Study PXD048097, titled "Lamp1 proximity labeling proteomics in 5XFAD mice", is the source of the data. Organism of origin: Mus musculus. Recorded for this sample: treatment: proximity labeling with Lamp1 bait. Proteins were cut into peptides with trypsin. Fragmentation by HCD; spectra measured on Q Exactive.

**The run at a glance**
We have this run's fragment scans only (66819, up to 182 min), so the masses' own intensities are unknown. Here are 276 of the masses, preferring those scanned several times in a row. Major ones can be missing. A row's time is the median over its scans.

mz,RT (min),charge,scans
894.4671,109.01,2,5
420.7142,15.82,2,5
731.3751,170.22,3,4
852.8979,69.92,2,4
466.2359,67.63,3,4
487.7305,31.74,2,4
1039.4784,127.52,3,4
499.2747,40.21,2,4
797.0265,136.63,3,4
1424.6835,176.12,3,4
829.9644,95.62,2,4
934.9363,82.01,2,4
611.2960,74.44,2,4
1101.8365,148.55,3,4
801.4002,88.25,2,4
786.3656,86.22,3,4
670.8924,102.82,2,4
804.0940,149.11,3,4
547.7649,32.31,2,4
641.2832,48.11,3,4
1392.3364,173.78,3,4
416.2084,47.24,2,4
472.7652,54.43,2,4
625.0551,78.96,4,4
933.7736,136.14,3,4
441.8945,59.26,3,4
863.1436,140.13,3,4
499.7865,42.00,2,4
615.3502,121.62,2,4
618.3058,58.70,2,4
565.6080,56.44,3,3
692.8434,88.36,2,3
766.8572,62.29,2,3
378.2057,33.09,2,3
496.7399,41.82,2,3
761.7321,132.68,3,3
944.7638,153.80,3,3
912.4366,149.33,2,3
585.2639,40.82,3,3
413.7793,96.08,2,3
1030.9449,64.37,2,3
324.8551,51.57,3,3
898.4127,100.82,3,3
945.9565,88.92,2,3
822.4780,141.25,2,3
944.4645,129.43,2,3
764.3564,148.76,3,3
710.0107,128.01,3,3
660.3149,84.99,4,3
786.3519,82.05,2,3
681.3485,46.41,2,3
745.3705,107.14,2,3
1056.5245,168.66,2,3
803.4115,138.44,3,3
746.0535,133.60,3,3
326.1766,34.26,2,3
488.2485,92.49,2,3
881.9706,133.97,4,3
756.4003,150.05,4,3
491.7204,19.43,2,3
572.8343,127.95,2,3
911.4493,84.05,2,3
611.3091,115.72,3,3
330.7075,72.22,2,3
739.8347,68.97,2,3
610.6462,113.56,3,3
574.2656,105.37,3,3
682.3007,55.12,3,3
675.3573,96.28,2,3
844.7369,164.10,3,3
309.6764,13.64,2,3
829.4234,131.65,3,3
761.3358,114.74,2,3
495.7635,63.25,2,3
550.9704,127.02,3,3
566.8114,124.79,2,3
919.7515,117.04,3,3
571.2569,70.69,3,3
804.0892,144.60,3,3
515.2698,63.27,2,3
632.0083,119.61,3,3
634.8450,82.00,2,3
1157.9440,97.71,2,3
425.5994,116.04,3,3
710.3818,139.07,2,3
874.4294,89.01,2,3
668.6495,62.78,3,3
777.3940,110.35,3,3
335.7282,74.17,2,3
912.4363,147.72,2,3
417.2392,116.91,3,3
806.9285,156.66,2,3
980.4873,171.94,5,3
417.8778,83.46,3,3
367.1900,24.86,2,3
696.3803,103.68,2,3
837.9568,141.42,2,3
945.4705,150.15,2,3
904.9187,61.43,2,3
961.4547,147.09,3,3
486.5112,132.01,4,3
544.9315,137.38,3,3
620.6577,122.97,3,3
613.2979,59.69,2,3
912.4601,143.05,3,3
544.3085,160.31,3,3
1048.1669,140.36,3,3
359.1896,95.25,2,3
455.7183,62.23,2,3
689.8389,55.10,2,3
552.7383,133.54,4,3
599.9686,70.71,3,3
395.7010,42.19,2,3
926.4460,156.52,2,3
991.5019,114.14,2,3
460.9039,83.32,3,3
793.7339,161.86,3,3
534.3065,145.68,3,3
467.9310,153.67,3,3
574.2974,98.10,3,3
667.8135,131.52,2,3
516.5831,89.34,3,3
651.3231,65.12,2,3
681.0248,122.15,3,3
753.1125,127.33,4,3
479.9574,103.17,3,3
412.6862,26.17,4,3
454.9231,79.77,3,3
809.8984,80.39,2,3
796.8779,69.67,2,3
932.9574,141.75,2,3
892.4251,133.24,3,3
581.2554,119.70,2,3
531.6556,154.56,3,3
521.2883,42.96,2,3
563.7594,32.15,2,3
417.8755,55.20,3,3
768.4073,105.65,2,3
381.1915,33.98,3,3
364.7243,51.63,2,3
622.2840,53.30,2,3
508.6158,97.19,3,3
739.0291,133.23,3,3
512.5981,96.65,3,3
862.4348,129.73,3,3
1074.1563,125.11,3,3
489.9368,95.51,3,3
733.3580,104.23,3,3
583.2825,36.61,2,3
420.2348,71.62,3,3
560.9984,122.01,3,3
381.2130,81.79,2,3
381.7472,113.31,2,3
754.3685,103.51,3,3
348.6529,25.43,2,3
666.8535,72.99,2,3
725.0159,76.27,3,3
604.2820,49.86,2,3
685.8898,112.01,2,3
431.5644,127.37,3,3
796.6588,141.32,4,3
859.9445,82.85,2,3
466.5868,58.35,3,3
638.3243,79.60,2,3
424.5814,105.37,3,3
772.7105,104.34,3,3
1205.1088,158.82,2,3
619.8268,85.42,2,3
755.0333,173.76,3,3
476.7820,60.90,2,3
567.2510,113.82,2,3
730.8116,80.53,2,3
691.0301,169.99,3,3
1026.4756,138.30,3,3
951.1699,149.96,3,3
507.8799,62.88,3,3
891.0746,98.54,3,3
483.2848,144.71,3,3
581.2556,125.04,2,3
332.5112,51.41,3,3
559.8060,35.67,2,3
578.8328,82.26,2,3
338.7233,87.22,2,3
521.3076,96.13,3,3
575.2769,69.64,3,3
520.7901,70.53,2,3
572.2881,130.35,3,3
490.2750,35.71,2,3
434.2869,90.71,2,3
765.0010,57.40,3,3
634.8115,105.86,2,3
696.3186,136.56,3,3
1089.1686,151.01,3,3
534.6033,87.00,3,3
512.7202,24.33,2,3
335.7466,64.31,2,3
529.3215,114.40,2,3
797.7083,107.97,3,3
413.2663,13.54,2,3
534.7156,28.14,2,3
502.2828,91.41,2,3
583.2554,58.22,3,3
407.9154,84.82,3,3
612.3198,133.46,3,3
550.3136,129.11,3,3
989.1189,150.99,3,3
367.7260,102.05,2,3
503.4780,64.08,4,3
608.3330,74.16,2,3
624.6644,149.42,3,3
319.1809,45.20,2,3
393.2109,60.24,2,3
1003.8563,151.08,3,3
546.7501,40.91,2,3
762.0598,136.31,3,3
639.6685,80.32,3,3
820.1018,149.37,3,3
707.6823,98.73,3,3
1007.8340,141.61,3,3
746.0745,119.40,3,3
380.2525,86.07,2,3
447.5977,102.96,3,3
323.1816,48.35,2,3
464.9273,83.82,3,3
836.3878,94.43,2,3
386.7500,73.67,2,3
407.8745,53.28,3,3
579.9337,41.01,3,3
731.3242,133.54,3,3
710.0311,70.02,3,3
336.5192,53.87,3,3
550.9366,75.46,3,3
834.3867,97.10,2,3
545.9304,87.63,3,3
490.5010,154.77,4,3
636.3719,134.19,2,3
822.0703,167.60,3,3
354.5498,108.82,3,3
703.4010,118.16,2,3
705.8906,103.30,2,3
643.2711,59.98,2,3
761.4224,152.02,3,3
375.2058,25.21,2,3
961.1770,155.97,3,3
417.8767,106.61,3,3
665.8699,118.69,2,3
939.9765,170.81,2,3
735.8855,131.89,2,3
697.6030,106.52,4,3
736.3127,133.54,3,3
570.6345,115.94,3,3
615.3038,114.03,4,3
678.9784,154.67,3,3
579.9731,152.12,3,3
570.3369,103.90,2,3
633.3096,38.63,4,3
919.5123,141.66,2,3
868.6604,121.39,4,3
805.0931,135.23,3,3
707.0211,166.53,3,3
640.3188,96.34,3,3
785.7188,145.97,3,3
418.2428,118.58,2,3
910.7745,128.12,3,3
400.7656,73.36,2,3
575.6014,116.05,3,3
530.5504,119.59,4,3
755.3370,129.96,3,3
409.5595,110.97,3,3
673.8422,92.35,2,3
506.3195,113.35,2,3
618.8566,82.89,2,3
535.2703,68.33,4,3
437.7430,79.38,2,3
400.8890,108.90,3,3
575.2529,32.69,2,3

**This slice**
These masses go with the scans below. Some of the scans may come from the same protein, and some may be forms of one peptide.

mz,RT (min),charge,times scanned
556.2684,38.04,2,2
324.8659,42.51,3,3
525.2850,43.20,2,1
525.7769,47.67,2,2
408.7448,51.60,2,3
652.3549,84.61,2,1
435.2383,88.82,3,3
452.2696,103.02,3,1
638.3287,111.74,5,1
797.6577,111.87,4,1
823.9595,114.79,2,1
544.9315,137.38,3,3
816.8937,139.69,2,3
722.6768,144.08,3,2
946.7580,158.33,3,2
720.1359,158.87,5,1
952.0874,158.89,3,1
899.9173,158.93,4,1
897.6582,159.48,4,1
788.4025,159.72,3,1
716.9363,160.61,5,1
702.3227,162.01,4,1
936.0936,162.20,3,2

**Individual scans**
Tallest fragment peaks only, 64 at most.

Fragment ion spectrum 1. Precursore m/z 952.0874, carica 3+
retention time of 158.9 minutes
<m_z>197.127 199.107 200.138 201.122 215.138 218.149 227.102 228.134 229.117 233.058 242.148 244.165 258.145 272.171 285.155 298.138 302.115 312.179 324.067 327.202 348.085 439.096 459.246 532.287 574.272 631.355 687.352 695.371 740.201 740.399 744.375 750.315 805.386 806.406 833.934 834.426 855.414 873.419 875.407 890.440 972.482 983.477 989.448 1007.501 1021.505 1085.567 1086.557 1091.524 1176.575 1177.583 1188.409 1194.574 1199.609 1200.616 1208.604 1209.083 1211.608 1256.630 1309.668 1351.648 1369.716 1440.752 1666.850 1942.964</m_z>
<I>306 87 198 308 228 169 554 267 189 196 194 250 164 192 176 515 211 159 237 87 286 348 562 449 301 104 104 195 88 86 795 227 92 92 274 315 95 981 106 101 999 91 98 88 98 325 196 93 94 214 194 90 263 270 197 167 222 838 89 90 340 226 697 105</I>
Peptide candidates:
1) M(diox)C(cam)DPGM(ox)TAFEPEALGNLVEGLDFHR - favoured
2) M(diox)C(cam)DP(ox)GMTAFEPEALGNLVEGLDFHR - outside chance
Source protein: Calcium/calmodulin-dependent protein kinase type II subunit alpha (Camk2a, P11798)
Assigned peaks for the first candidate:
199.107  int EP-CO
200.138  int NL-CO
201.122  int VE-CO
227.102  int EP
228.134  int NL
229.117  int VE
242.148  int ALG
285.155  int LGN
298.138  int PEA
302.115  int PGM(ox)
312.179  y2
324.067  b2
327.202  int NLV
439.096  b3
459.246  y3
574.272  y4
687.352  y5
740.201  b6
744.375  y6
833.934  y15^2
855.414  y7-H2O
873.419  y7
972.482  y8
1007.501  y18^2
1085.567  y9
1188.409  b10
1199.609  y10
1200.616  y10 iso1
1256.630  y11
1369.716  y12
1440.752  y13
1666.850  y15
1942.964  y17

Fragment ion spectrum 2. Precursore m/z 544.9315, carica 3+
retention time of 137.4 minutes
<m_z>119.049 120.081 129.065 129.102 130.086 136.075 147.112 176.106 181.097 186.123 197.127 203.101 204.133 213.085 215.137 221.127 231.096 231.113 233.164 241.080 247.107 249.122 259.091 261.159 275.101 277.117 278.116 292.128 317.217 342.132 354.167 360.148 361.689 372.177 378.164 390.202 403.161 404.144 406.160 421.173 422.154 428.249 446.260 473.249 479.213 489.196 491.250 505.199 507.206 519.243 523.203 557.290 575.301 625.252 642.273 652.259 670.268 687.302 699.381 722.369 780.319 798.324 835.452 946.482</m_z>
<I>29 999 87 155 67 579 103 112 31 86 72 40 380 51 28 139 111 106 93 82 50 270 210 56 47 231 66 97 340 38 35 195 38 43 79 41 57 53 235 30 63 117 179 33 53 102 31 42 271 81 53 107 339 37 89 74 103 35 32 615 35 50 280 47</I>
Peptide candidates:
1) FTEEYQLFEELGK - secure
Source protein: Calcium/calmodulin-dependent protein kinase type II subunit alpha (Camk2a, P11798)
Assigned peaks:
120.081  F immonium
129.102  y1-H2O
130.086  y1-NH3
136.075  Y immonium
147.112  y1
186.123  y2-H2O
203.101  int TE-CO
204.133  y2
213.085  int TE-H2O
221.127  a2
231.096  int TE
231.113  b2-H2O
233.164  int LF-CO
241.080  int EE-H2O
249.122  b2
259.091  int EE
261.159  int LF
277.117  int FE
292.128  int YQ
317.217  y3
354.167  int EEL-H2O
361.689  y6^2
372.177  int EEL
378.164  b3
390.202  int LFE
403.161  int EYQ-H2O
404.144  int EEY-H2O
406.160  int FEE
421.173  int EYQ
422.154  int EEY
428.249  y4-H2O
446.260  y4
473.249  y8-H2O^2
479.213  a4
489.196  b4-H2O
507.206  b4
519.243  int LFEE
523.203  int TEEY
557.290  y5-H2O
575.301  y5
642.273  a5
652.259  b5-H2O
670.268  b5
722.369  y6
780.319  b6-H2O
798.324  b6
835.452  y7
946.482  y8-NH3

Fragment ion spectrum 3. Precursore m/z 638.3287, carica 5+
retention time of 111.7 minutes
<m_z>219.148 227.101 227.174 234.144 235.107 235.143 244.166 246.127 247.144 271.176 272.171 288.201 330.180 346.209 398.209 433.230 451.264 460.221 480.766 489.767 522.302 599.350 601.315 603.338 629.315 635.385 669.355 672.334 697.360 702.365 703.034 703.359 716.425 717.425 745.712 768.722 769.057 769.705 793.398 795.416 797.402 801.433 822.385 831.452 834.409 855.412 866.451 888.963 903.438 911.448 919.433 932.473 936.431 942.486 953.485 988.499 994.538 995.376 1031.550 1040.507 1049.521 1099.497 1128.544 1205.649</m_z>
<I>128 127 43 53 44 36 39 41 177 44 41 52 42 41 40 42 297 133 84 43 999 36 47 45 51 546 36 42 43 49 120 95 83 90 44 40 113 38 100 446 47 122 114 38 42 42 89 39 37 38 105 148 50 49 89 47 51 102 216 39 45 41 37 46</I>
Peptide candidates:
1) NSKPVHTTILNPHIHLMGDESAC(cam)IAYIR - probable
Source protein: Calcium/calmodulin-dependent protein kinase type II subunit alpha (Camk2a, P11798)
Assigned peaks:
227.174  int IL
235.107  int AY
271.176  y2-NH3
288.201  y2
330.180  b3
398.209  y6^2
433.230  b8^2
451.264  y3
480.766  b9-H2O^2
489.767  b9^2
522.302  y4
603.338  b11^2
635.385  y5
745.712  b20^3
795.416  y6
866.451  y7
953.485  y8
1205.649  b11

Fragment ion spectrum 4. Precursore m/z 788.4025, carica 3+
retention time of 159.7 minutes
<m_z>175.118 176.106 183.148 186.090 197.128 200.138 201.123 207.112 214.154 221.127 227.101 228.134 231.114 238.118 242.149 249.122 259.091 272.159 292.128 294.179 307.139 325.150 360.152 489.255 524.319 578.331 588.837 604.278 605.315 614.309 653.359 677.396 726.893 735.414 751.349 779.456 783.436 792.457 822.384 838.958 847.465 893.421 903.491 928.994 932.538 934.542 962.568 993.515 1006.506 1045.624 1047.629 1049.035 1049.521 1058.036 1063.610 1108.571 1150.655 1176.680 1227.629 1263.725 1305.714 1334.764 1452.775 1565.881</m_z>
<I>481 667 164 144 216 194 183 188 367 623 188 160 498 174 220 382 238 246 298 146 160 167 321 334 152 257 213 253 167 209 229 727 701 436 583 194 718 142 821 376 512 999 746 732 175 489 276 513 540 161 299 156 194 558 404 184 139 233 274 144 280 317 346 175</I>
Compared with scan 2, this peptide measures about 730.41 Da heavier. Shared peaks include that scan's b2. Moved by the same mass: that scan's y2 to 934.542 (y9 here), y3 to 1047.629 (y10 here), y4 to 1176.680 (y11 here), y5 to 1305.714 (y12 here), y6 to 1452.775 (y13 here).
Peptide candidates:
1) FTEEYQLFEELGK(me)GAFSVVR - probable
Source protein: Calcium/calmodulin-dependent protein kinase type II subunit alpha (Camk2a, P11798)
Assigned peaks:
175.118  y1
200.138  int GK(me)
214.154  int QL-CO
221.127  a2
231.114  b2-H2O
242.149  int QL
249.122  b2
259.091  int EE
292.128  int YQ
360.152  b3-H2O
524.319  y10^2
588.837  y11^2
653.359  y12^2
726.893  y13^2
735.414  y7
783.436  y14^2
838.958  y15-NH3^2
847.465  y15^2
928.994  y16^2
934.542  y9
993.515  y17^2
1047.629  y10
1049.035  y18-H2O^2
1049.521  y18-NH3^2
1058.036  y18^2
1108.571  y19^2
1176.680  y11
1305.714  y12
1452.775  y13

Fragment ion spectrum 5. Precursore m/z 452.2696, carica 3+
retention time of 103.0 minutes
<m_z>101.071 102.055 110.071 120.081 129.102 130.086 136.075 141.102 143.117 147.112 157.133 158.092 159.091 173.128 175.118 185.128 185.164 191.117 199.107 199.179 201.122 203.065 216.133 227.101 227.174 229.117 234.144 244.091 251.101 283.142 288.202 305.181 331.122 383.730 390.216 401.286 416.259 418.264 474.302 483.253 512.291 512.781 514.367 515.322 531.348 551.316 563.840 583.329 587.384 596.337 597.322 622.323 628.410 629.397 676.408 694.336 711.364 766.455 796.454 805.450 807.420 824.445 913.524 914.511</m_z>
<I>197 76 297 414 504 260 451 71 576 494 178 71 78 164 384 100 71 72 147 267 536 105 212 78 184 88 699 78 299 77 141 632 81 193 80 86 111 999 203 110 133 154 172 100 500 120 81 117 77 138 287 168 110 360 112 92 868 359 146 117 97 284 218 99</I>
Peptide candidates:
1) DLK(me)PENLLLASK - favoured
2) DLKPE(me)NLLLASK - outside chance
Source protein: Calcium/calmodulin-dependent protein kinase type II subunit alpha (Camk2a, P11798) (or a close relative)
Assigned peaks for the first candidate:
102.055  E immonium
129.102  y1-H2O
130.086  y1-NH3
147.112  y1
157.133  int LA-CO
185.128  int LA
199.107  int PE-CO
199.179  int LL-CO
201.122  a2
216.133  y2-H2O
227.101  int PE
227.174  int LL
229.117  b2
234.144  y2
244.091  int EN
305.181  y3
418.264  y4
483.253  int K(me)PEN
531.348  y5
563.840  y10^2
596.337  b11-NH3^2
597.322  b5
694.336  b6-NH3
711.364  b6
796.454  a7
807.420  b7-NH3
824.445  b7

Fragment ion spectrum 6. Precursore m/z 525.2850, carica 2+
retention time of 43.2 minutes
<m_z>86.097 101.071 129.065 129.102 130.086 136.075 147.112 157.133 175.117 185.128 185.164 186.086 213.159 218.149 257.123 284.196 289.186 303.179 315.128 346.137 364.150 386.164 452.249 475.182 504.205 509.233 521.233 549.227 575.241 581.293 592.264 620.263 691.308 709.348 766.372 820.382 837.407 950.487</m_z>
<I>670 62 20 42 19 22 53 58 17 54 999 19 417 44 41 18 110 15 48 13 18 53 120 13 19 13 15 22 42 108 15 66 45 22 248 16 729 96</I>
Peptide candidates:
1) VLAGQEYAAK - secure
Source protein: Calcium/calmodulin-dependent protein kinase type II subunit alpha (Camk2a, P11798)
Assigned peaks:
86.097  L/I immonium
101.071  Q immonium
129.065  int AG
129.102  y1-H2O
130.086  y1-NH3
136.075  Y immonium
147.112  y1
157.133  int LA-CO
185.128  int LA
185.164  a2
186.086  int GQ
213.159  b2
218.149  y2
257.123  int AGQ
284.196  b3
289.186  y3
315.128  int GQE
346.137  int EYA-H2O
364.150  int EYA
386.164  int AGQE
452.249  y4
581.293  y5
709.348  y6
766.372  y7
820.382  y8-NH3
837.407  y8
950.487  y9

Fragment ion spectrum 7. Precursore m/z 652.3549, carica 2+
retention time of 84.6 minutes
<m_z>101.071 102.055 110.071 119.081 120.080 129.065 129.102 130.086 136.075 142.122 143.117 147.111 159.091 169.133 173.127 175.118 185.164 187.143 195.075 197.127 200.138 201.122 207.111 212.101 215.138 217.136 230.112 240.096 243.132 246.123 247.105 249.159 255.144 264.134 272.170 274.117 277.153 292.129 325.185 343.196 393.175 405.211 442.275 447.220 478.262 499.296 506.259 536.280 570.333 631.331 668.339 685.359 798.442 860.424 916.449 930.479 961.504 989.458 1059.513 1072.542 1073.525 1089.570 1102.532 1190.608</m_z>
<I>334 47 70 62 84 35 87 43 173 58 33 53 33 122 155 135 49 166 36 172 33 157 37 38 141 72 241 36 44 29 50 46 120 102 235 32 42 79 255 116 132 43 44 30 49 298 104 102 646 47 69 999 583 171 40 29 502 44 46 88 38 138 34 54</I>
Peptide candidates:
1) ITQYLDAGGIPR - secure
Source protein: Calcium/calmodulin-dependent protein kinase type II subunit alpha (Camk2a, P11798)
Assigned peaks:
101.071  Q immonium
129.065  int AG
136.075  Y immonium
175.118  y1
187.143  a2
197.127  b2-H2O
212.101  int TQ-H2O
215.138  b2
230.112  int TQ
255.144  y2-NH3
264.134  int QY-CO
272.170  y2
277.153  y6-NH3^2
292.129  int QY
325.185  b3-H2O
343.196  b3
393.175  int TQY
405.211  int QYL
442.275  y4
478.262  a4
499.296  y5
506.259  b4
536.280  y10-H2O^2
570.333  y6
668.339  y7-NH3
685.359  y7
798.442  y8
961.504  y9
1072.542  y10-NH3
1089.570  y10
1190.608  y11

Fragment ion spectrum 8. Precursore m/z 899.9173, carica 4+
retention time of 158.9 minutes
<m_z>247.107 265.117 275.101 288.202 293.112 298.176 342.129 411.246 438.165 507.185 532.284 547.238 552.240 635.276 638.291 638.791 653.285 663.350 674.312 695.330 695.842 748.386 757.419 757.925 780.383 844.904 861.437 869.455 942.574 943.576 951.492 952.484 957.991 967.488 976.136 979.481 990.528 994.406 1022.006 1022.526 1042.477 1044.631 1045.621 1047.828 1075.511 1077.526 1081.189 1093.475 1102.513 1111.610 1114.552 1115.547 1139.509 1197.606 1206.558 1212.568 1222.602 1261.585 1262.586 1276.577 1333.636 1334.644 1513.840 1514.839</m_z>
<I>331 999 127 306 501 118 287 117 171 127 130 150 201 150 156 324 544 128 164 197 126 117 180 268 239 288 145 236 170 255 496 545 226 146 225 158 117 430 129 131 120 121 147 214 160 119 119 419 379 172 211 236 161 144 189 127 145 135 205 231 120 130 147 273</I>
Peptide candidates:
1) EYYSEADASHC(cam)IQQILEAVLHC(cam)HQM(ox)GVVHR - probable
Source protein: Calcium/calmodulin-dependent protein kinase type II subunit alpha (Camk2a, P11798) (or a close relative)
Assigned peaks:
265.117  a2
275.101  b2-H2O
293.112  b2
411.246  y3
438.165  b3-H2O
638.791  y10^2
695.330  y11^2
748.386  y13-CH4SO^2
780.383  y13^2
844.904  y14^2
957.991  y16^2
979.481  y8
1022.006  y17^2
1047.828  y27^3
1075.511  y9-CH4SO
1077.526  y18-NH3^2
1139.509  y9
1212.568  y10-CH4SO
1222.602  y20^2
1276.577  y10
1334.644  y22^2

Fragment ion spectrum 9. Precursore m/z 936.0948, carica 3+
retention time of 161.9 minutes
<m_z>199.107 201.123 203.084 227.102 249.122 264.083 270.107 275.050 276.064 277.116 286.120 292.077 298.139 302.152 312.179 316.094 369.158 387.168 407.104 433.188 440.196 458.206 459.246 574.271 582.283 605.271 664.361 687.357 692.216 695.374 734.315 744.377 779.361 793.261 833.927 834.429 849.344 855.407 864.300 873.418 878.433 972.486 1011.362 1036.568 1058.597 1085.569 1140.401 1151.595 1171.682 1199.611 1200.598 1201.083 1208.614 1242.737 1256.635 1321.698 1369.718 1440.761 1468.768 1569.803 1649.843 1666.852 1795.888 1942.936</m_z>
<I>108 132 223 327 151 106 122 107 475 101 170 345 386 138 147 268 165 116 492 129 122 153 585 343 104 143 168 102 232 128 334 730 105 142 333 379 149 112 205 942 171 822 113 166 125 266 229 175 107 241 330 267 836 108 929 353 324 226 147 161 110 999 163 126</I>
Peptide candidates:
1) MC(cam)DPGMTAFEPEALGNLVEGLDFHR - secure
Source protein: Calcium/calmodulin-dependent protein kinase type II subunit alpha (Camk2a, P11798)
Assigned peaks:
199.107  int EP-CO
227.102  int EP
249.122  int FE-CO
264.083  a2
270.107  int DPG
276.064  int C(cam)D
277.116  int FE
286.120  int PGM
292.077  b2
298.139  int PEA
312.179  y2
387.168  int PGMT
407.104  b3
458.206  int PGMTA
459.246  y3
574.271  y4
582.283  int PEALGN
605.271  int PGMTAF
687.357  y5
692.216  b6
744.377  y6
793.261  b7
833.927  y15^2
834.429  y15^2 iso1
855.407  y7-H2O
864.300  b8
873.418  y7
972.486  y8
1011.362  b9
1085.569  y9
1140.401  b10
1199.611  y10
1256.635  y11
1369.718  y12
1440.761  y13
1569.803  y14
1666.852  y15
1795.888  y16

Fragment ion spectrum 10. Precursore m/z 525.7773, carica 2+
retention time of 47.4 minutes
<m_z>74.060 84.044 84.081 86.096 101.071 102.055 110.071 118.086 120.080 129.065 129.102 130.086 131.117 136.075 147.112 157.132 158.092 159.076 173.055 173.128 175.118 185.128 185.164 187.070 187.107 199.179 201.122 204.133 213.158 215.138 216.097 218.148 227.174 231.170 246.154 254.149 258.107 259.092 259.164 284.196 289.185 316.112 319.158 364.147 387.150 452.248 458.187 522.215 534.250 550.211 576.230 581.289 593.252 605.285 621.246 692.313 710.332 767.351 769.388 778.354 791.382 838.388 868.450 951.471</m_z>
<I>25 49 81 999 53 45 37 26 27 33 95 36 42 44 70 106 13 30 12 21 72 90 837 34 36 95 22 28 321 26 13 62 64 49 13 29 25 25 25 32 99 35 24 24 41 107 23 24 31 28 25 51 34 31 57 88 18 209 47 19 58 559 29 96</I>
Relative to scan 6, the neutral mass is about 0.98 Da heavier. Shared peaks include scan 6's b2, b3, y1, y2, y3, y4 and y5. Moved by the same mass: scan 6's y6 to 710.332, y7 to 767.351, y8 to 838.388, y9 to 951.471.
Peptide candidates:
1) VLAGQ(deam)EYAAK - secure
Source protein: Calcium/calmodulin-dependent protein kinase type II subunit alpha (Camk2a, P11798)
Assigned peaks:
84.044  E-H2O immonium
84.081  K-NH3 immonium
86.096  L/I immonium
101.071  int AG-CO
102.055  E immonium
129.065  int AG
129.102  y1-H2O
130.086  y1-NH3
136.075  Y immonium
147.112  y1
157.132  int LA-CO
159.076  int GQ(deam)-CO
185.128  int LA
185.164  a2
187.070  int GQ(deam)
201.122  y2-NH3
213.158  b2
218.148  y2
258.107  int AGQ(deam)
259.092  int Q(deam)E
284.196  b3
289.185  y3
316.112  int GQ(deam)E
364.147  int EYA
387.150  int AGQ(deam)E
452.248  y4
581.289  y5
710.332  y6
767.351  y7
838.388  y8
951.471  y9

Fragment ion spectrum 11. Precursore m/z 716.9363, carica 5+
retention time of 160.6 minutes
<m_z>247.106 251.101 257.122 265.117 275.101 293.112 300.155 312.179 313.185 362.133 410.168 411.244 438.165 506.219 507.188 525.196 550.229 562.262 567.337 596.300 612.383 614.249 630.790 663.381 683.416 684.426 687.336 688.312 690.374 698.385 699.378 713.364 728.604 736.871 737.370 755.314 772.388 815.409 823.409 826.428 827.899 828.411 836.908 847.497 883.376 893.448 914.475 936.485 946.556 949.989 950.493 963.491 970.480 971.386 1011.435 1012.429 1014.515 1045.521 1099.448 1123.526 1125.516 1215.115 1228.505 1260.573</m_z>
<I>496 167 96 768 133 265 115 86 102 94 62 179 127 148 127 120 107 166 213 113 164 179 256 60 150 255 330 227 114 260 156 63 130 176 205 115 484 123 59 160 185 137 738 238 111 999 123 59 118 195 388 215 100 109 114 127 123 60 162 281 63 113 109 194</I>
Against scan 8, this peptide measures about 15.99 Da lighter. The peaks in common include scan 8's b2 and y3. Shifted by that mass, divided by the ion's charge: scan 8's y8 to 963.491, y9 to 1123.526, y10 to 1260.573, y10^2 to 630.790, y11^2 to 687.336.
Peptide candidates:
1) EYYSEADASHC(cam)IQQILEAVLHC(cam)HQMGVVHR - secure
Source protein: Calcium/calmodulin-dependent protein kinase type II subunit alpha (Camk2a, P11798) (or a close relative)
Assigned peaks:
251.101  int YS
257.122  int QQ
265.117  a2
275.101  b2-H2O
293.112  b2
300.155  int EAV
312.179  y2
411.244  y3
438.165  b3-H2O
525.196  b4-H2O
562.262  y9^2
567.337  y5
630.790  y10^2
687.336  y11^2
698.385  y6
736.871  y12^2
737.370  y12^2 iso1
772.388  y13^2
826.428  y7
827.899  y14-H2O^2
828.411  y14-NH3^2
836.908  y14^2
893.448  y15^2
949.989  y16^2
950.493  y16^2 iso1
963.491  y8
970.480  y25^3
1123.526  y9
1260.573  y10

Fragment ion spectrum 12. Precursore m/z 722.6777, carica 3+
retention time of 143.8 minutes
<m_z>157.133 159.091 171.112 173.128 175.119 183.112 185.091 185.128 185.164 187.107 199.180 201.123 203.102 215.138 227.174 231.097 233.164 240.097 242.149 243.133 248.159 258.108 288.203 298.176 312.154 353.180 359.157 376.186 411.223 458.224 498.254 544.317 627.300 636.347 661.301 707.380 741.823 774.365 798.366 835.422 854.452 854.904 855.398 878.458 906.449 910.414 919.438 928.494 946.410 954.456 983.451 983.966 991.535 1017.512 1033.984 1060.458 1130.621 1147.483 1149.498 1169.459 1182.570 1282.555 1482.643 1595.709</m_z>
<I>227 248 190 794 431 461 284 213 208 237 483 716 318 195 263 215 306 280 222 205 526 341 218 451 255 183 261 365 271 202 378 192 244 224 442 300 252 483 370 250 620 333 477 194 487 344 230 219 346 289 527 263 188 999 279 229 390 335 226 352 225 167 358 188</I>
Peptide candidates: unknown

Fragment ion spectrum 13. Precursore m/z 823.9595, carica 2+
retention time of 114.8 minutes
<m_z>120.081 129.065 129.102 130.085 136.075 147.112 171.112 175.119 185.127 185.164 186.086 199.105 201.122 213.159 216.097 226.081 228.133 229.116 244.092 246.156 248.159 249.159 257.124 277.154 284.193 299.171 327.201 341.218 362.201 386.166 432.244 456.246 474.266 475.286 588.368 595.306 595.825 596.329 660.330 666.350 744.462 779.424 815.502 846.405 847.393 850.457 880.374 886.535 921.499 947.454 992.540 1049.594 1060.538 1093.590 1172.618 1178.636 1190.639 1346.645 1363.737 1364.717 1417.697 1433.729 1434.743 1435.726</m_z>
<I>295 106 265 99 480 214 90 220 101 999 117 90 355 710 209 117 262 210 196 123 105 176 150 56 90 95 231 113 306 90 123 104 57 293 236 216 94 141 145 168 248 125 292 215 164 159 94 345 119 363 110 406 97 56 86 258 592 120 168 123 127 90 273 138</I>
Relative to scan 6, this peptide measures about 597.35 Da heavier. Recurring here: scan 6's b2, b3 and y1. Moved by the same mass: that scan's y2 to 815.502 (y7 here), y3 to 886.535 (y8 here), y4 to 1049.594 (y9 here), y5 to 1178.636 (y10 here), y8 to 1434.743 (y13 here).
Peptide candidates:
1) VLAGQEYAAK(fo)IINTK - probable
Source protein: Calcium/calmodulin-dependent protein kinase type II subunit alpha (Camk2a, P11798)
Assigned peaks:
129.065  int AG
129.102  y1-H2O
130.085  y1-NH3
136.075  Y immonium
147.112  y1
185.127  int LA
185.164  a2
186.086  int GQ
213.159  b2
216.097  int NT
228.133  int AK(fo)
248.159  y2
257.124  int AGQ
284.193  b3
299.171  int AAK(fo)
341.218  b4
362.201  y3
386.166  int AGQE
475.286  y4
588.368  y5
744.462  y6
815.502  y7
886.535  y8
1049.594  y9
1172.618  b11
1178.636  y10
1434.743  y13

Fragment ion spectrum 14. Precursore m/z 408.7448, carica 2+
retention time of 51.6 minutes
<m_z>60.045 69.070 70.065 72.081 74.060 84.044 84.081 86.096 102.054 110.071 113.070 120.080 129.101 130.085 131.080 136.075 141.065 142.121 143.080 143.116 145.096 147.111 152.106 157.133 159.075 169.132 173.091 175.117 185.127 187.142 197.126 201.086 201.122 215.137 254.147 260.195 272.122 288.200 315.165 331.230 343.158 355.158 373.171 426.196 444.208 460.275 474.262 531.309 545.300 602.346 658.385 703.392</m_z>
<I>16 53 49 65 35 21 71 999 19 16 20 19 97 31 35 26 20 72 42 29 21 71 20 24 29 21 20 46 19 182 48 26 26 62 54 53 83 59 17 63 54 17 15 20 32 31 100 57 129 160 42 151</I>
Peptide candidates:
1) ITAAEALK - secure
Source protein: Calcium/calmodulin-dependent protein kinase type II subunit alpha (Camk2a, P11798)
Assigned peaks:
74.060  T immonium
84.044  E-H2O immonium
84.081  K-NH3 immonium
86.096  L/I immonium
102.054  E immonium
129.101  y1-H2O
130.085  y1-NH3
143.080  int AA
145.096  int TA-CO
147.111  y1
157.133  int AL-CO
173.091  int TA
185.127  int AL
187.142  a2
197.126  b2-H2O
201.086  int AE
215.137  b2
260.195  y2
272.122  int AAE
331.230  y3
343.158  int AAEA
373.171  int TAAE
460.275  y4
531.309  y5
602.346  y6
703.392  y7

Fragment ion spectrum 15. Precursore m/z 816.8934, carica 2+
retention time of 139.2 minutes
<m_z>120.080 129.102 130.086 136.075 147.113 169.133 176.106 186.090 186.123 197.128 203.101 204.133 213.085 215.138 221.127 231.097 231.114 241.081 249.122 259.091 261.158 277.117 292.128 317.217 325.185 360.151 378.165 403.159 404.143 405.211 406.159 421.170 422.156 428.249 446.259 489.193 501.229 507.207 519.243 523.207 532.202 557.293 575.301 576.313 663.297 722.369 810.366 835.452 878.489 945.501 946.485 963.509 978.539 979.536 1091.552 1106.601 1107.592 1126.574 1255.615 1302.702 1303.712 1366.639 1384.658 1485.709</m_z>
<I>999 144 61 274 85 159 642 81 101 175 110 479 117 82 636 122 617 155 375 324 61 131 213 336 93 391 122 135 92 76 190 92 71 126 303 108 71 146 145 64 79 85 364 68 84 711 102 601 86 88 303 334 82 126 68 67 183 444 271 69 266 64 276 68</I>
Same neutral mass as scan 2, in a different charge state, but 2 min later. Shared peaks include that scan's b4, y1, y2, y3, y4, y5, y6 and y7.
Peptide candidates:
1) FTEEYQLFEELGK - secure
Source protein: Calcium/calmodulin-dependent protein kinase type II subunit alpha (Camk2a, P11798)
Assigned peaks:
120.080  F immonium
129.102  y1-H2O
130.086  y1-NH3
136.075  Y immonium
147.113  y1
186.123  y2-H2O
203.101  int TE-CO
204.133  y2
213.085  int TE-H2O
221.127  a2
231.097  int TE
231.114  b2-H2O
241.081  int EE-H2O
249.122  b2
259.091  int EE
261.158  int LF
277.117  int FE
292.128  int YQ
317.217  y3
360.151  b3-H2O
378.165  b3
403.159  int EYQ-H2O
404.143  int EEY-H2O
405.211  int YQL
406.159  int FEE
421.170  int EYQ
422.156  int EEY
428.249  y4-H2O
446.259  y4
489.193  b4-H2O
507.207  b4
519.243  int LFEE
557.293  y5-H2O
575.301  y5
722.369  y6
835.452  y7
945.501  y8-H2O
946.485  y8-NH3
963.509  y8
1126.574  y9
1255.615  y10
1366.639  y11-H2O
1384.658  y11
1485.709  y12

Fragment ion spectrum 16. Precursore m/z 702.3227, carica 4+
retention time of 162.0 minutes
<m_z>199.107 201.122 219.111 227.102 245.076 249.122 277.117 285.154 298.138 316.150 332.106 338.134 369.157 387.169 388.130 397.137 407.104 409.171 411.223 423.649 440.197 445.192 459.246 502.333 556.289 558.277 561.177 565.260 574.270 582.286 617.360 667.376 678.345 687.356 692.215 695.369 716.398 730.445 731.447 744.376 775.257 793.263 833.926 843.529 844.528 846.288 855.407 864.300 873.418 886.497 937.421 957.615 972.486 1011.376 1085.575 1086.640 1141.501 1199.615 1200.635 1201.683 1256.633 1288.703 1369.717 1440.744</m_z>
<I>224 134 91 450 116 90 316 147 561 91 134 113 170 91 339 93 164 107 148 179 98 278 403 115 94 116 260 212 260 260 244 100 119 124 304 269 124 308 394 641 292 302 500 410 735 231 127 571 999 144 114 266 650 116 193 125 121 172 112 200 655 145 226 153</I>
The same neutral mass as scan 9, at another charge and at about the same time. Shared peaks include that scan's y7, y8, y9, y10, y11, y12, y13 and y15^2.
Peptide candidates:
1) MC(cam)DPGMTAFEPEALGNLVEGLDFHR - secure
Source protein: Calcium/calmodulin-dependent protein kinase type II subunit alpha (Camk2a, P11798)
Assigned peaks:
199.107  int EP-CO
219.111  int AF
227.102  int EP
249.122  int FE-CO
277.117  int FE
285.154  int LGN
298.138  int PEA
387.169  int PGMT
407.104  b3
411.223  int PEAL
459.246  y3
556.289  y15^3
561.177  b5
574.270  y4
582.286  int PEALGN
687.356  y5
692.215  b6
744.376  y6
775.257  b7-H2O
793.263  b7
833.926  y15^2
846.288  b8-H2O
855.407  y7-H2O
864.300  b8
873.418  y7
972.486  y8
1011.376  b9
1085.575  y9
1199.615  y10
1256.633  y11
1369.717  y12
1440.744  y13
Likely interfering peptide: LSDEILIDILTR/2 at m/z 700.90, with b2 201.122, b3 316.150, b4 445.192, y4 502.333, b5 558.277, y5 617.360, y6 730.445, y7 843.529

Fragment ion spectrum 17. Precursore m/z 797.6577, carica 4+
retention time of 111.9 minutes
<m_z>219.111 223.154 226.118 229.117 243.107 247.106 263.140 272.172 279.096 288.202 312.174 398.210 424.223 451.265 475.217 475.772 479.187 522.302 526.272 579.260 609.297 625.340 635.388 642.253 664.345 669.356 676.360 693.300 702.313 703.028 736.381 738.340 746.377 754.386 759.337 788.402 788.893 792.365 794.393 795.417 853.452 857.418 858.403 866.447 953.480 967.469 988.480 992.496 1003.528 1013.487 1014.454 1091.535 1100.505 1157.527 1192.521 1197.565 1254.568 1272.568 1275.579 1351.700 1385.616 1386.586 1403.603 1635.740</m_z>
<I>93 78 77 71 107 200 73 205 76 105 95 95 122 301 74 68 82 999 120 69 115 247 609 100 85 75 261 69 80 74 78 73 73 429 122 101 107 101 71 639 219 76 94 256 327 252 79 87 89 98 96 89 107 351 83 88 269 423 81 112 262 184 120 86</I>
The same neutral mass as scan 3, at another charge and at about the same time. Recurring here: scan 3's y2, y3, y4, y5, y6, y6^2, y7 and y8.
Peptide candidates:
1) NSKPVHTTILNPHIHLMGDESAC(cam)IAYIR - probable
Source protein: Calcium/calmodulin-dependent protein kinase type II subunit alpha (Camk2a, P11798)
Assigned peaks:
288.202  y2
398.210  y6^2
424.223  b8-H2O^2
451.265  y3
522.302  y4
635.388  y5
664.345  b18^3
693.300  y12^2
746.377  b7-H2O
795.417  y6
866.447  y7
953.480  y8
967.469  b26^3
1197.565  y10
1254.568  y11
1385.616  y12
1635.740  y14

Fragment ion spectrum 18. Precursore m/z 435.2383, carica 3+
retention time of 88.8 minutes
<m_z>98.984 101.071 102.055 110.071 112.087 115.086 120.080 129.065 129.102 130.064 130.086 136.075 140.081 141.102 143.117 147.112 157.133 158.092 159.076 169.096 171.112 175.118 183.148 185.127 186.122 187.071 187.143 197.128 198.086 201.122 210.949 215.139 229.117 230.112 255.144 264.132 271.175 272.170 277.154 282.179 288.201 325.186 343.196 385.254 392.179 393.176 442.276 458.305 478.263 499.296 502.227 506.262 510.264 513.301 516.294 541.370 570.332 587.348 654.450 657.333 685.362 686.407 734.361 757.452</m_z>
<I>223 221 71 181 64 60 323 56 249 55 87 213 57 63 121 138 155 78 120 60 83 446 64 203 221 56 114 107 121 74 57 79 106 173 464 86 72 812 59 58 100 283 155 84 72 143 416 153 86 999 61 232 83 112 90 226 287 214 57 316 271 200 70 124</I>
The same neutral mass as scan 7, at another charge, but 4 min later. Shared peaks include scan 7's b3, b4, y1, y2, y4, y5, y6 and y7.
Peptide candidates:
1) ITQYLDAGGIPR - secure
Source protein: Calcium/calmodulin-dependent protein kinase type II subunit alpha (Camk2a, P11798)
Assigned peaks:
101.071  Q immonium
112.087  R-NH3 immonium
129.065  int AG
136.075  Y immonium
143.117  int GI-CO
158.092  y1-NH3
159.076  int DA-CO
171.112  int GI
175.118  y1
187.071  int DA
187.143  a2
197.128  b2-H2O
201.122  int LD-CO
215.139  b2
229.117  int LD
230.112  int TQ
255.144  y2-NH3
272.170  y2
277.154  y6-NH3^2
325.186  b3-H2O
343.196  b3
385.254  y3
392.179  int YLD
393.176  int TQY
442.276  y4
478.263  a4
499.296  y5
506.262  b4
570.332  y6
685.362  y7
734.361  b6

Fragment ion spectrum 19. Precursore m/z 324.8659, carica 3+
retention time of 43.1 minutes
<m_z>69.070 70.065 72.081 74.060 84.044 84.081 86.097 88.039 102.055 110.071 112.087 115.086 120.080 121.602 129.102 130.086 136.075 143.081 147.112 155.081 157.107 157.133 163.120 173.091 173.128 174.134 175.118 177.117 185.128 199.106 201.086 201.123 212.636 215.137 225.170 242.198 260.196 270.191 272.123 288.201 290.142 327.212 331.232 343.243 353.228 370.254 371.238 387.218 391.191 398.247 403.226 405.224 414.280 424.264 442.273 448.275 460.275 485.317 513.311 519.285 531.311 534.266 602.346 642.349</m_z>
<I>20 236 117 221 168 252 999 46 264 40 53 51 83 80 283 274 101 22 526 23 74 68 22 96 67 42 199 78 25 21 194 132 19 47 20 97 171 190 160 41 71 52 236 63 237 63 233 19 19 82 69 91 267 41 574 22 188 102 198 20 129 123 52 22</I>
Compared with scan 14, this peptide measures about 156.10 Da heavier. Shared peaks include that scan's y1, y2, y3, y4, y5 and y6. Shifted by that mass: that scan's b2 to 371.238 (b3 here).
Peptide candidates:
1) RITAAEALK - secure
Source protein: Calcium/calmodulin-dependent protein kinase type II subunit alpha (Camk2a, P11798)
Assigned peaks:
74.060  y1^2
84.044  E-H2O immonium
84.081  K-NH3 immonium
86.097  L/I immonium
102.055  E immonium
112.087  R-NH3 immonium
115.086  int AA-CO
129.102  y1-H2O
130.086  y1-NH3
143.081  int AA
147.112  y1
155.081  int TA-H2O
157.133  int AL-CO
173.091  int TA
177.117  b3-H2O^2
185.128  int AL
201.086  int AE
212.636  b4-H2O^2
215.137  int IT
242.198  a2
260.196  y2
270.191  b2
272.123  int AAE
331.232  y3
343.243  a3
353.228  b3-H2O
371.238  b3
405.224  b8-NH3^2
414.280  a4
424.264  b4-H2O
442.273  b4
460.275  y4
485.317  a5
513.311  b5
531.311  y5
602.346  y6
642.349  b6

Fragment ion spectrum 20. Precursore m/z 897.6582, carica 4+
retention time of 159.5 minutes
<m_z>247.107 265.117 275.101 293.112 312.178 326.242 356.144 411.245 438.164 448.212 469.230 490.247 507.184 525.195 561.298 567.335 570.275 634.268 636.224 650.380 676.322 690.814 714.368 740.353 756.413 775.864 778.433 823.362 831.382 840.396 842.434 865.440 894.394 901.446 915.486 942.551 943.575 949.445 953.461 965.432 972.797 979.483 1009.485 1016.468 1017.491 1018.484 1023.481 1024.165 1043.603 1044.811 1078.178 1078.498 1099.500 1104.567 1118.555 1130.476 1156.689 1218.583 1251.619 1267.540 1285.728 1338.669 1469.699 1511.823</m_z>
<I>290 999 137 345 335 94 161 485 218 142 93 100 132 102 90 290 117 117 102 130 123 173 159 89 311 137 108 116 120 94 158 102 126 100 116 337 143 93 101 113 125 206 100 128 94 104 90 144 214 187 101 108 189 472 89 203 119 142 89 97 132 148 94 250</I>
Relative to scan 8, this peptide measures about 9.04 Da lighter. The peaks in common include that scan's b2, y3 and y8. Shifted by that mass, divided by the ion's charge: that scan's y9 to 1130.476, y10 to 1267.540, y10^2 to 634.268, y11^2 to 690.814, y13^2 to 775.864.
Peptide candidates:
1) EYYSEADASHC(cam)IQQILEAVLHC(triox)HQM(ox)GVVHR - probable
Source protein: Calcium/calmodulin-dependent protein kinase type II subunit alpha (Camk2a, P11798) (or a close relative)
Assigned peaks:
265.117  a2
275.101  b2-H2O
293.112  b2
312.178  y2
411.245  y3
438.164  b3-H2O
490.247  y8^2
525.195  b4-H2O
567.335  y5
634.268  y10^2
690.814  y11^2
714.368  y6
740.353  y12^2
775.864  y13^2
778.433  y7-CH4SO
831.382  y14-H2O^2
840.396  y14^2
842.434  y7
915.486  y8-CH4SO
953.461  y16^2
972.797  y25^3
979.483  y8
1017.491  y17^2
1044.811  y27^3
1130.476  y9
1267.540  y10

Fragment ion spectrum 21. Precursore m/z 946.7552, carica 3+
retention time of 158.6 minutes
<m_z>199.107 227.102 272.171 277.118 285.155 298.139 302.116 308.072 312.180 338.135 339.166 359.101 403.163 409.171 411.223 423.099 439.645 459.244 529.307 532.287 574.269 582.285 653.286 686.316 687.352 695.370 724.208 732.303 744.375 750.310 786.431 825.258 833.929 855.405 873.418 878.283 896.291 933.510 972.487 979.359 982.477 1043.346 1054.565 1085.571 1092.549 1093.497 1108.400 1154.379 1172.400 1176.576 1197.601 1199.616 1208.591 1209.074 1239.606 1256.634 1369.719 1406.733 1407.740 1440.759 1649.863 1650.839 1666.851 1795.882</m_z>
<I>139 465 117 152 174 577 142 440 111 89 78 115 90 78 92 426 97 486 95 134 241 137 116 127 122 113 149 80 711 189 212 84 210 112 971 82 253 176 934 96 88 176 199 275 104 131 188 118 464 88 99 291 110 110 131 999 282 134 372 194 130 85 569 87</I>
Compared with scan 9, the neutral mass is about 31.98 Da heavier. The peaks in common include scan 9's y9, y10, y11, y12, y13, y15, y15^2 and y16. Moved by the same mass: that scan's b6 to 724.208, b7 to 825.258, b8 to 896.291, b10 to 1172.400.
Peptide candidates:
1) M(ox)C(cam)DPGM(ox)TAFEPEALGNLVEGLDFHR - secure
Source protein: Calcium/calmodulin-dependent protein kinase type II subunit alpha (Camk2a, P11798)
Assigned peaks:
199.107  int EP-CO
227.102  int EP
277.118  int FE
285.155  int LGN
298.139  int PEA
302.116  int PGM(ox)
308.072  b2
312.180  y2
359.101  b3-CH4SO
403.163  int PGM(ox)T
411.223  int PEAL
423.099  b3
459.244  y3
574.269  y4
582.285  int PEALGN
687.352  y5
724.208  b6
744.375  y6
825.258  b7
833.929  y15^2
855.405  y7-H2O
873.418  y7
878.283  b8-H2O
896.291  b8
972.487  y8
979.359  b9-CH4SO
1085.571  y9
1108.400  b10-CH4SO
1154.379  b10-H2O
1172.400  b10
1176.576  y22-CH4SO^2
1199.616  y10
1208.591  y22^2
1239.606  y11-NH3
1256.634  y11
1369.719  y12
1440.759  y13
1666.851  y15
1795.882  y16

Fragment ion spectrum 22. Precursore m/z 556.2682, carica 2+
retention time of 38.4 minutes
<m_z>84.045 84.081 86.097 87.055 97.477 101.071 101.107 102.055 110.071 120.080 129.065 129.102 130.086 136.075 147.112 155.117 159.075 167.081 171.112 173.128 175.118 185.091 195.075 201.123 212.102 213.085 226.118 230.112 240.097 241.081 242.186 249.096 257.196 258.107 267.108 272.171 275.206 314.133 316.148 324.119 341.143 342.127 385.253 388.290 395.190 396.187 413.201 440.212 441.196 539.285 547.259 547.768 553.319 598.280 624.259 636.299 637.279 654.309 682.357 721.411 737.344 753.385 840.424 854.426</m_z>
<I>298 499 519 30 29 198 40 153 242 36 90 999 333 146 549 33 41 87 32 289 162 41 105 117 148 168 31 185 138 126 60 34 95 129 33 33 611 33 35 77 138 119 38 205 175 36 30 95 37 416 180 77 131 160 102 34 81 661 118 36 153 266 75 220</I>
Peptide candidates:
1) QETVDC(triox)LKK - probable
Source protein: Calcium/calmodulin-dependent protein kinase type II subunit alpha (Camk2a, P11798) (or a close relative)
Assigned peaks:
84.045  E-H2O immonium
84.081  K-NH3 immonium
86.097  L/I immonium
101.071  a1
101.107  K immonium
102.055  E immonium
129.102  y1-H2O
130.086  y1-NH3
147.112  y1
173.128  int TV-CO
201.123  int TV
230.112  a2
240.097  b2-H2O
241.081  b2-NH3
242.186  int LK
257.196  y2-H2O
258.107  b2
275.206  y2
316.148  int TVD
341.143  b3-H2O
342.127  b3-NH3
388.290  y3
440.212  b4-H2O
441.196  b4-NH3
539.285  y4
547.259  p-H2O^2
636.299  y5-H2O
637.279  y5-NH3
654.309  y5
753.385  y6
854.426  y7

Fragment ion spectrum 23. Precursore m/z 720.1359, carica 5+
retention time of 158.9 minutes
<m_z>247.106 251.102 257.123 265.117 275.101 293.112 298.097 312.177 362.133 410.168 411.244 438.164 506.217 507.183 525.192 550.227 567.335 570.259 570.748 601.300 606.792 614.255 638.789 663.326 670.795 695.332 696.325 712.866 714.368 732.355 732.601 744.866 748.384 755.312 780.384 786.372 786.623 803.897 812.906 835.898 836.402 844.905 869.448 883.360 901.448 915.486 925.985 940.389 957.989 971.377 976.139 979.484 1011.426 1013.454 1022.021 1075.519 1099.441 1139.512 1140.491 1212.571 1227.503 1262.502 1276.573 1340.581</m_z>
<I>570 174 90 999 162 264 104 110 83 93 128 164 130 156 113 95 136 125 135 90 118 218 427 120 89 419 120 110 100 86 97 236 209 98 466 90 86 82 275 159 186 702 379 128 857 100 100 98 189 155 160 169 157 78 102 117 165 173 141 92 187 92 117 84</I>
The same neutral mass as scan 8, in a different charge state and at about the same time. Recurring here: scan 8's y9, y10, y10^2, y11^2, y13^2, y14^2, y16^2 and y17^2.
Peptide candidates:
1) EYYSEADASHC(cam)IQQILEAVLHC(cam)HQM(ox)GVVHR - secure
Source protein: Calcium/calmodulin-dependent protein kinase type II subunit alpha (Camk2a, P11798) (or a close relative)
Assigned peaks:
251.102  int YS
257.123  int QQ
265.117  a2
275.101  b2-H2O
293.112  b2
298.097  int HC(cam)
312.177  y2
411.244  y3
438.164  b3-H2O
525.192  b4-H2O
567.335  y5
570.259  y9^2
601.300  y15^3
606.792  y10-CH4SO^2
638.789  y10^2
695.332  y11^2
712.866  y12-CH4SO^2
714.368  y6
744.866  y12^2
748.384  y13-CH4SO^2
780.384  y13^2
812.906  y14-CH4SO^2
835.898  y14-H2O^2
836.402  y14-H2O^2 iso1
844.905  y14^2
869.448  y15-CH4SO^2
901.448  y15^2
915.486  y8-CH4SO
925.985  y16-CH4SO^2
957.989  y16^2
979.484  y8
1022.021  y17^2
1075.519  y9-CH4SO
1139.512  y9
1212.571  y10-CH4SO
1276.573  y10

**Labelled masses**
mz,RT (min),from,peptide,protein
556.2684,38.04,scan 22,QETVDC(triox)LKK,Camk2a (or a close relative)
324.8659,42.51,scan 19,RITAAEALK,Camk2a
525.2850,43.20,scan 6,VLAGQEYAAK,Camk2a
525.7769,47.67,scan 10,VLAGQ(deam)EYAAK,Camk2a
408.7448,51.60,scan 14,ITAAEALK,Camk2a
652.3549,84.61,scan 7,ITQYLDAGGIPR,Camk2a
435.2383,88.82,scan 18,ITQYLDAGGIPR,Camk2a
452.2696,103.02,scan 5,DLK(me)PENLLLASK (site uncertain),Camk2a (or a close relative)
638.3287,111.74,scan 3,NSKPVHTTILNPHIHLMGDESAC(cam)IAYIR,Camk2a
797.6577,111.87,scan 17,NSKPVHTTILNPHIHLMGDESAC(cam)IAYIR,Camk2a
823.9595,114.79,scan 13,VLAGQEYAAK(fo)IINTK,Camk2a
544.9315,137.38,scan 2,FTEEYQLFEELGK,Camk2a
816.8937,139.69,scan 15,FTEEYQLFEELGK,Camk2a
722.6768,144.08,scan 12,unlabelled,-
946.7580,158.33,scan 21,M(ox)C(cam)DPGM(ox)TAFEPEALGNLVEGLDFHR,Camk2a
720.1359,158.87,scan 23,EYYSEADASHC(cam)IQQILEAVLHC(cam)HQM(ox)GVVHR,Camk2a (or a close relative)
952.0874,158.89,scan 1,M(diox)C(cam)DPGM(ox)TAFEPEALGNLVEGLDFHR (site uncertain),Camk2a
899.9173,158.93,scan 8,EYYSEADASHC(cam)IQQILEAVLHC(cam)HQM(ox)GVVHR,Camk2a (or a close relative)
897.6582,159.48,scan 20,EYYSEADASHC(cam)IQQILEAVLHC(triox)HQM(ox)GVVHR,Camk2a (or a close relative)
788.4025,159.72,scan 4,FTEEYQLFEELGK(me)GAFSVVR,Camk2a
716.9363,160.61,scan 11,EYYSEADASHC(cam)IQQILEAVLHC(cam)HQMGVVHR,Camk2a (or a close relative)
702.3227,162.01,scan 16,MC(cam)DPGMTAFEPEALGNLVEGLDFHR,Camk2a
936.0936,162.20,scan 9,MC(cam)DPGMTAFEPEALGNLVEGLDFHR,Camk2a

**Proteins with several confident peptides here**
- Scans 1, 2, 3, 4, 5, 6, 7, 8, 9, 10, 11, 13, 14, 15, 16, 17, 18, 19, 20, 21, 22 and 23: 12 peptides of Calcium/calmodulin-dependent protein kinase type II subunit alpha (Camk2a, P11798). These scans cover residues 9-28, 33-47, 105-146, 259-267, 284-292, 372-396 and 406-445 of its 478 residues. 3 of the peptides could also come from a close relative.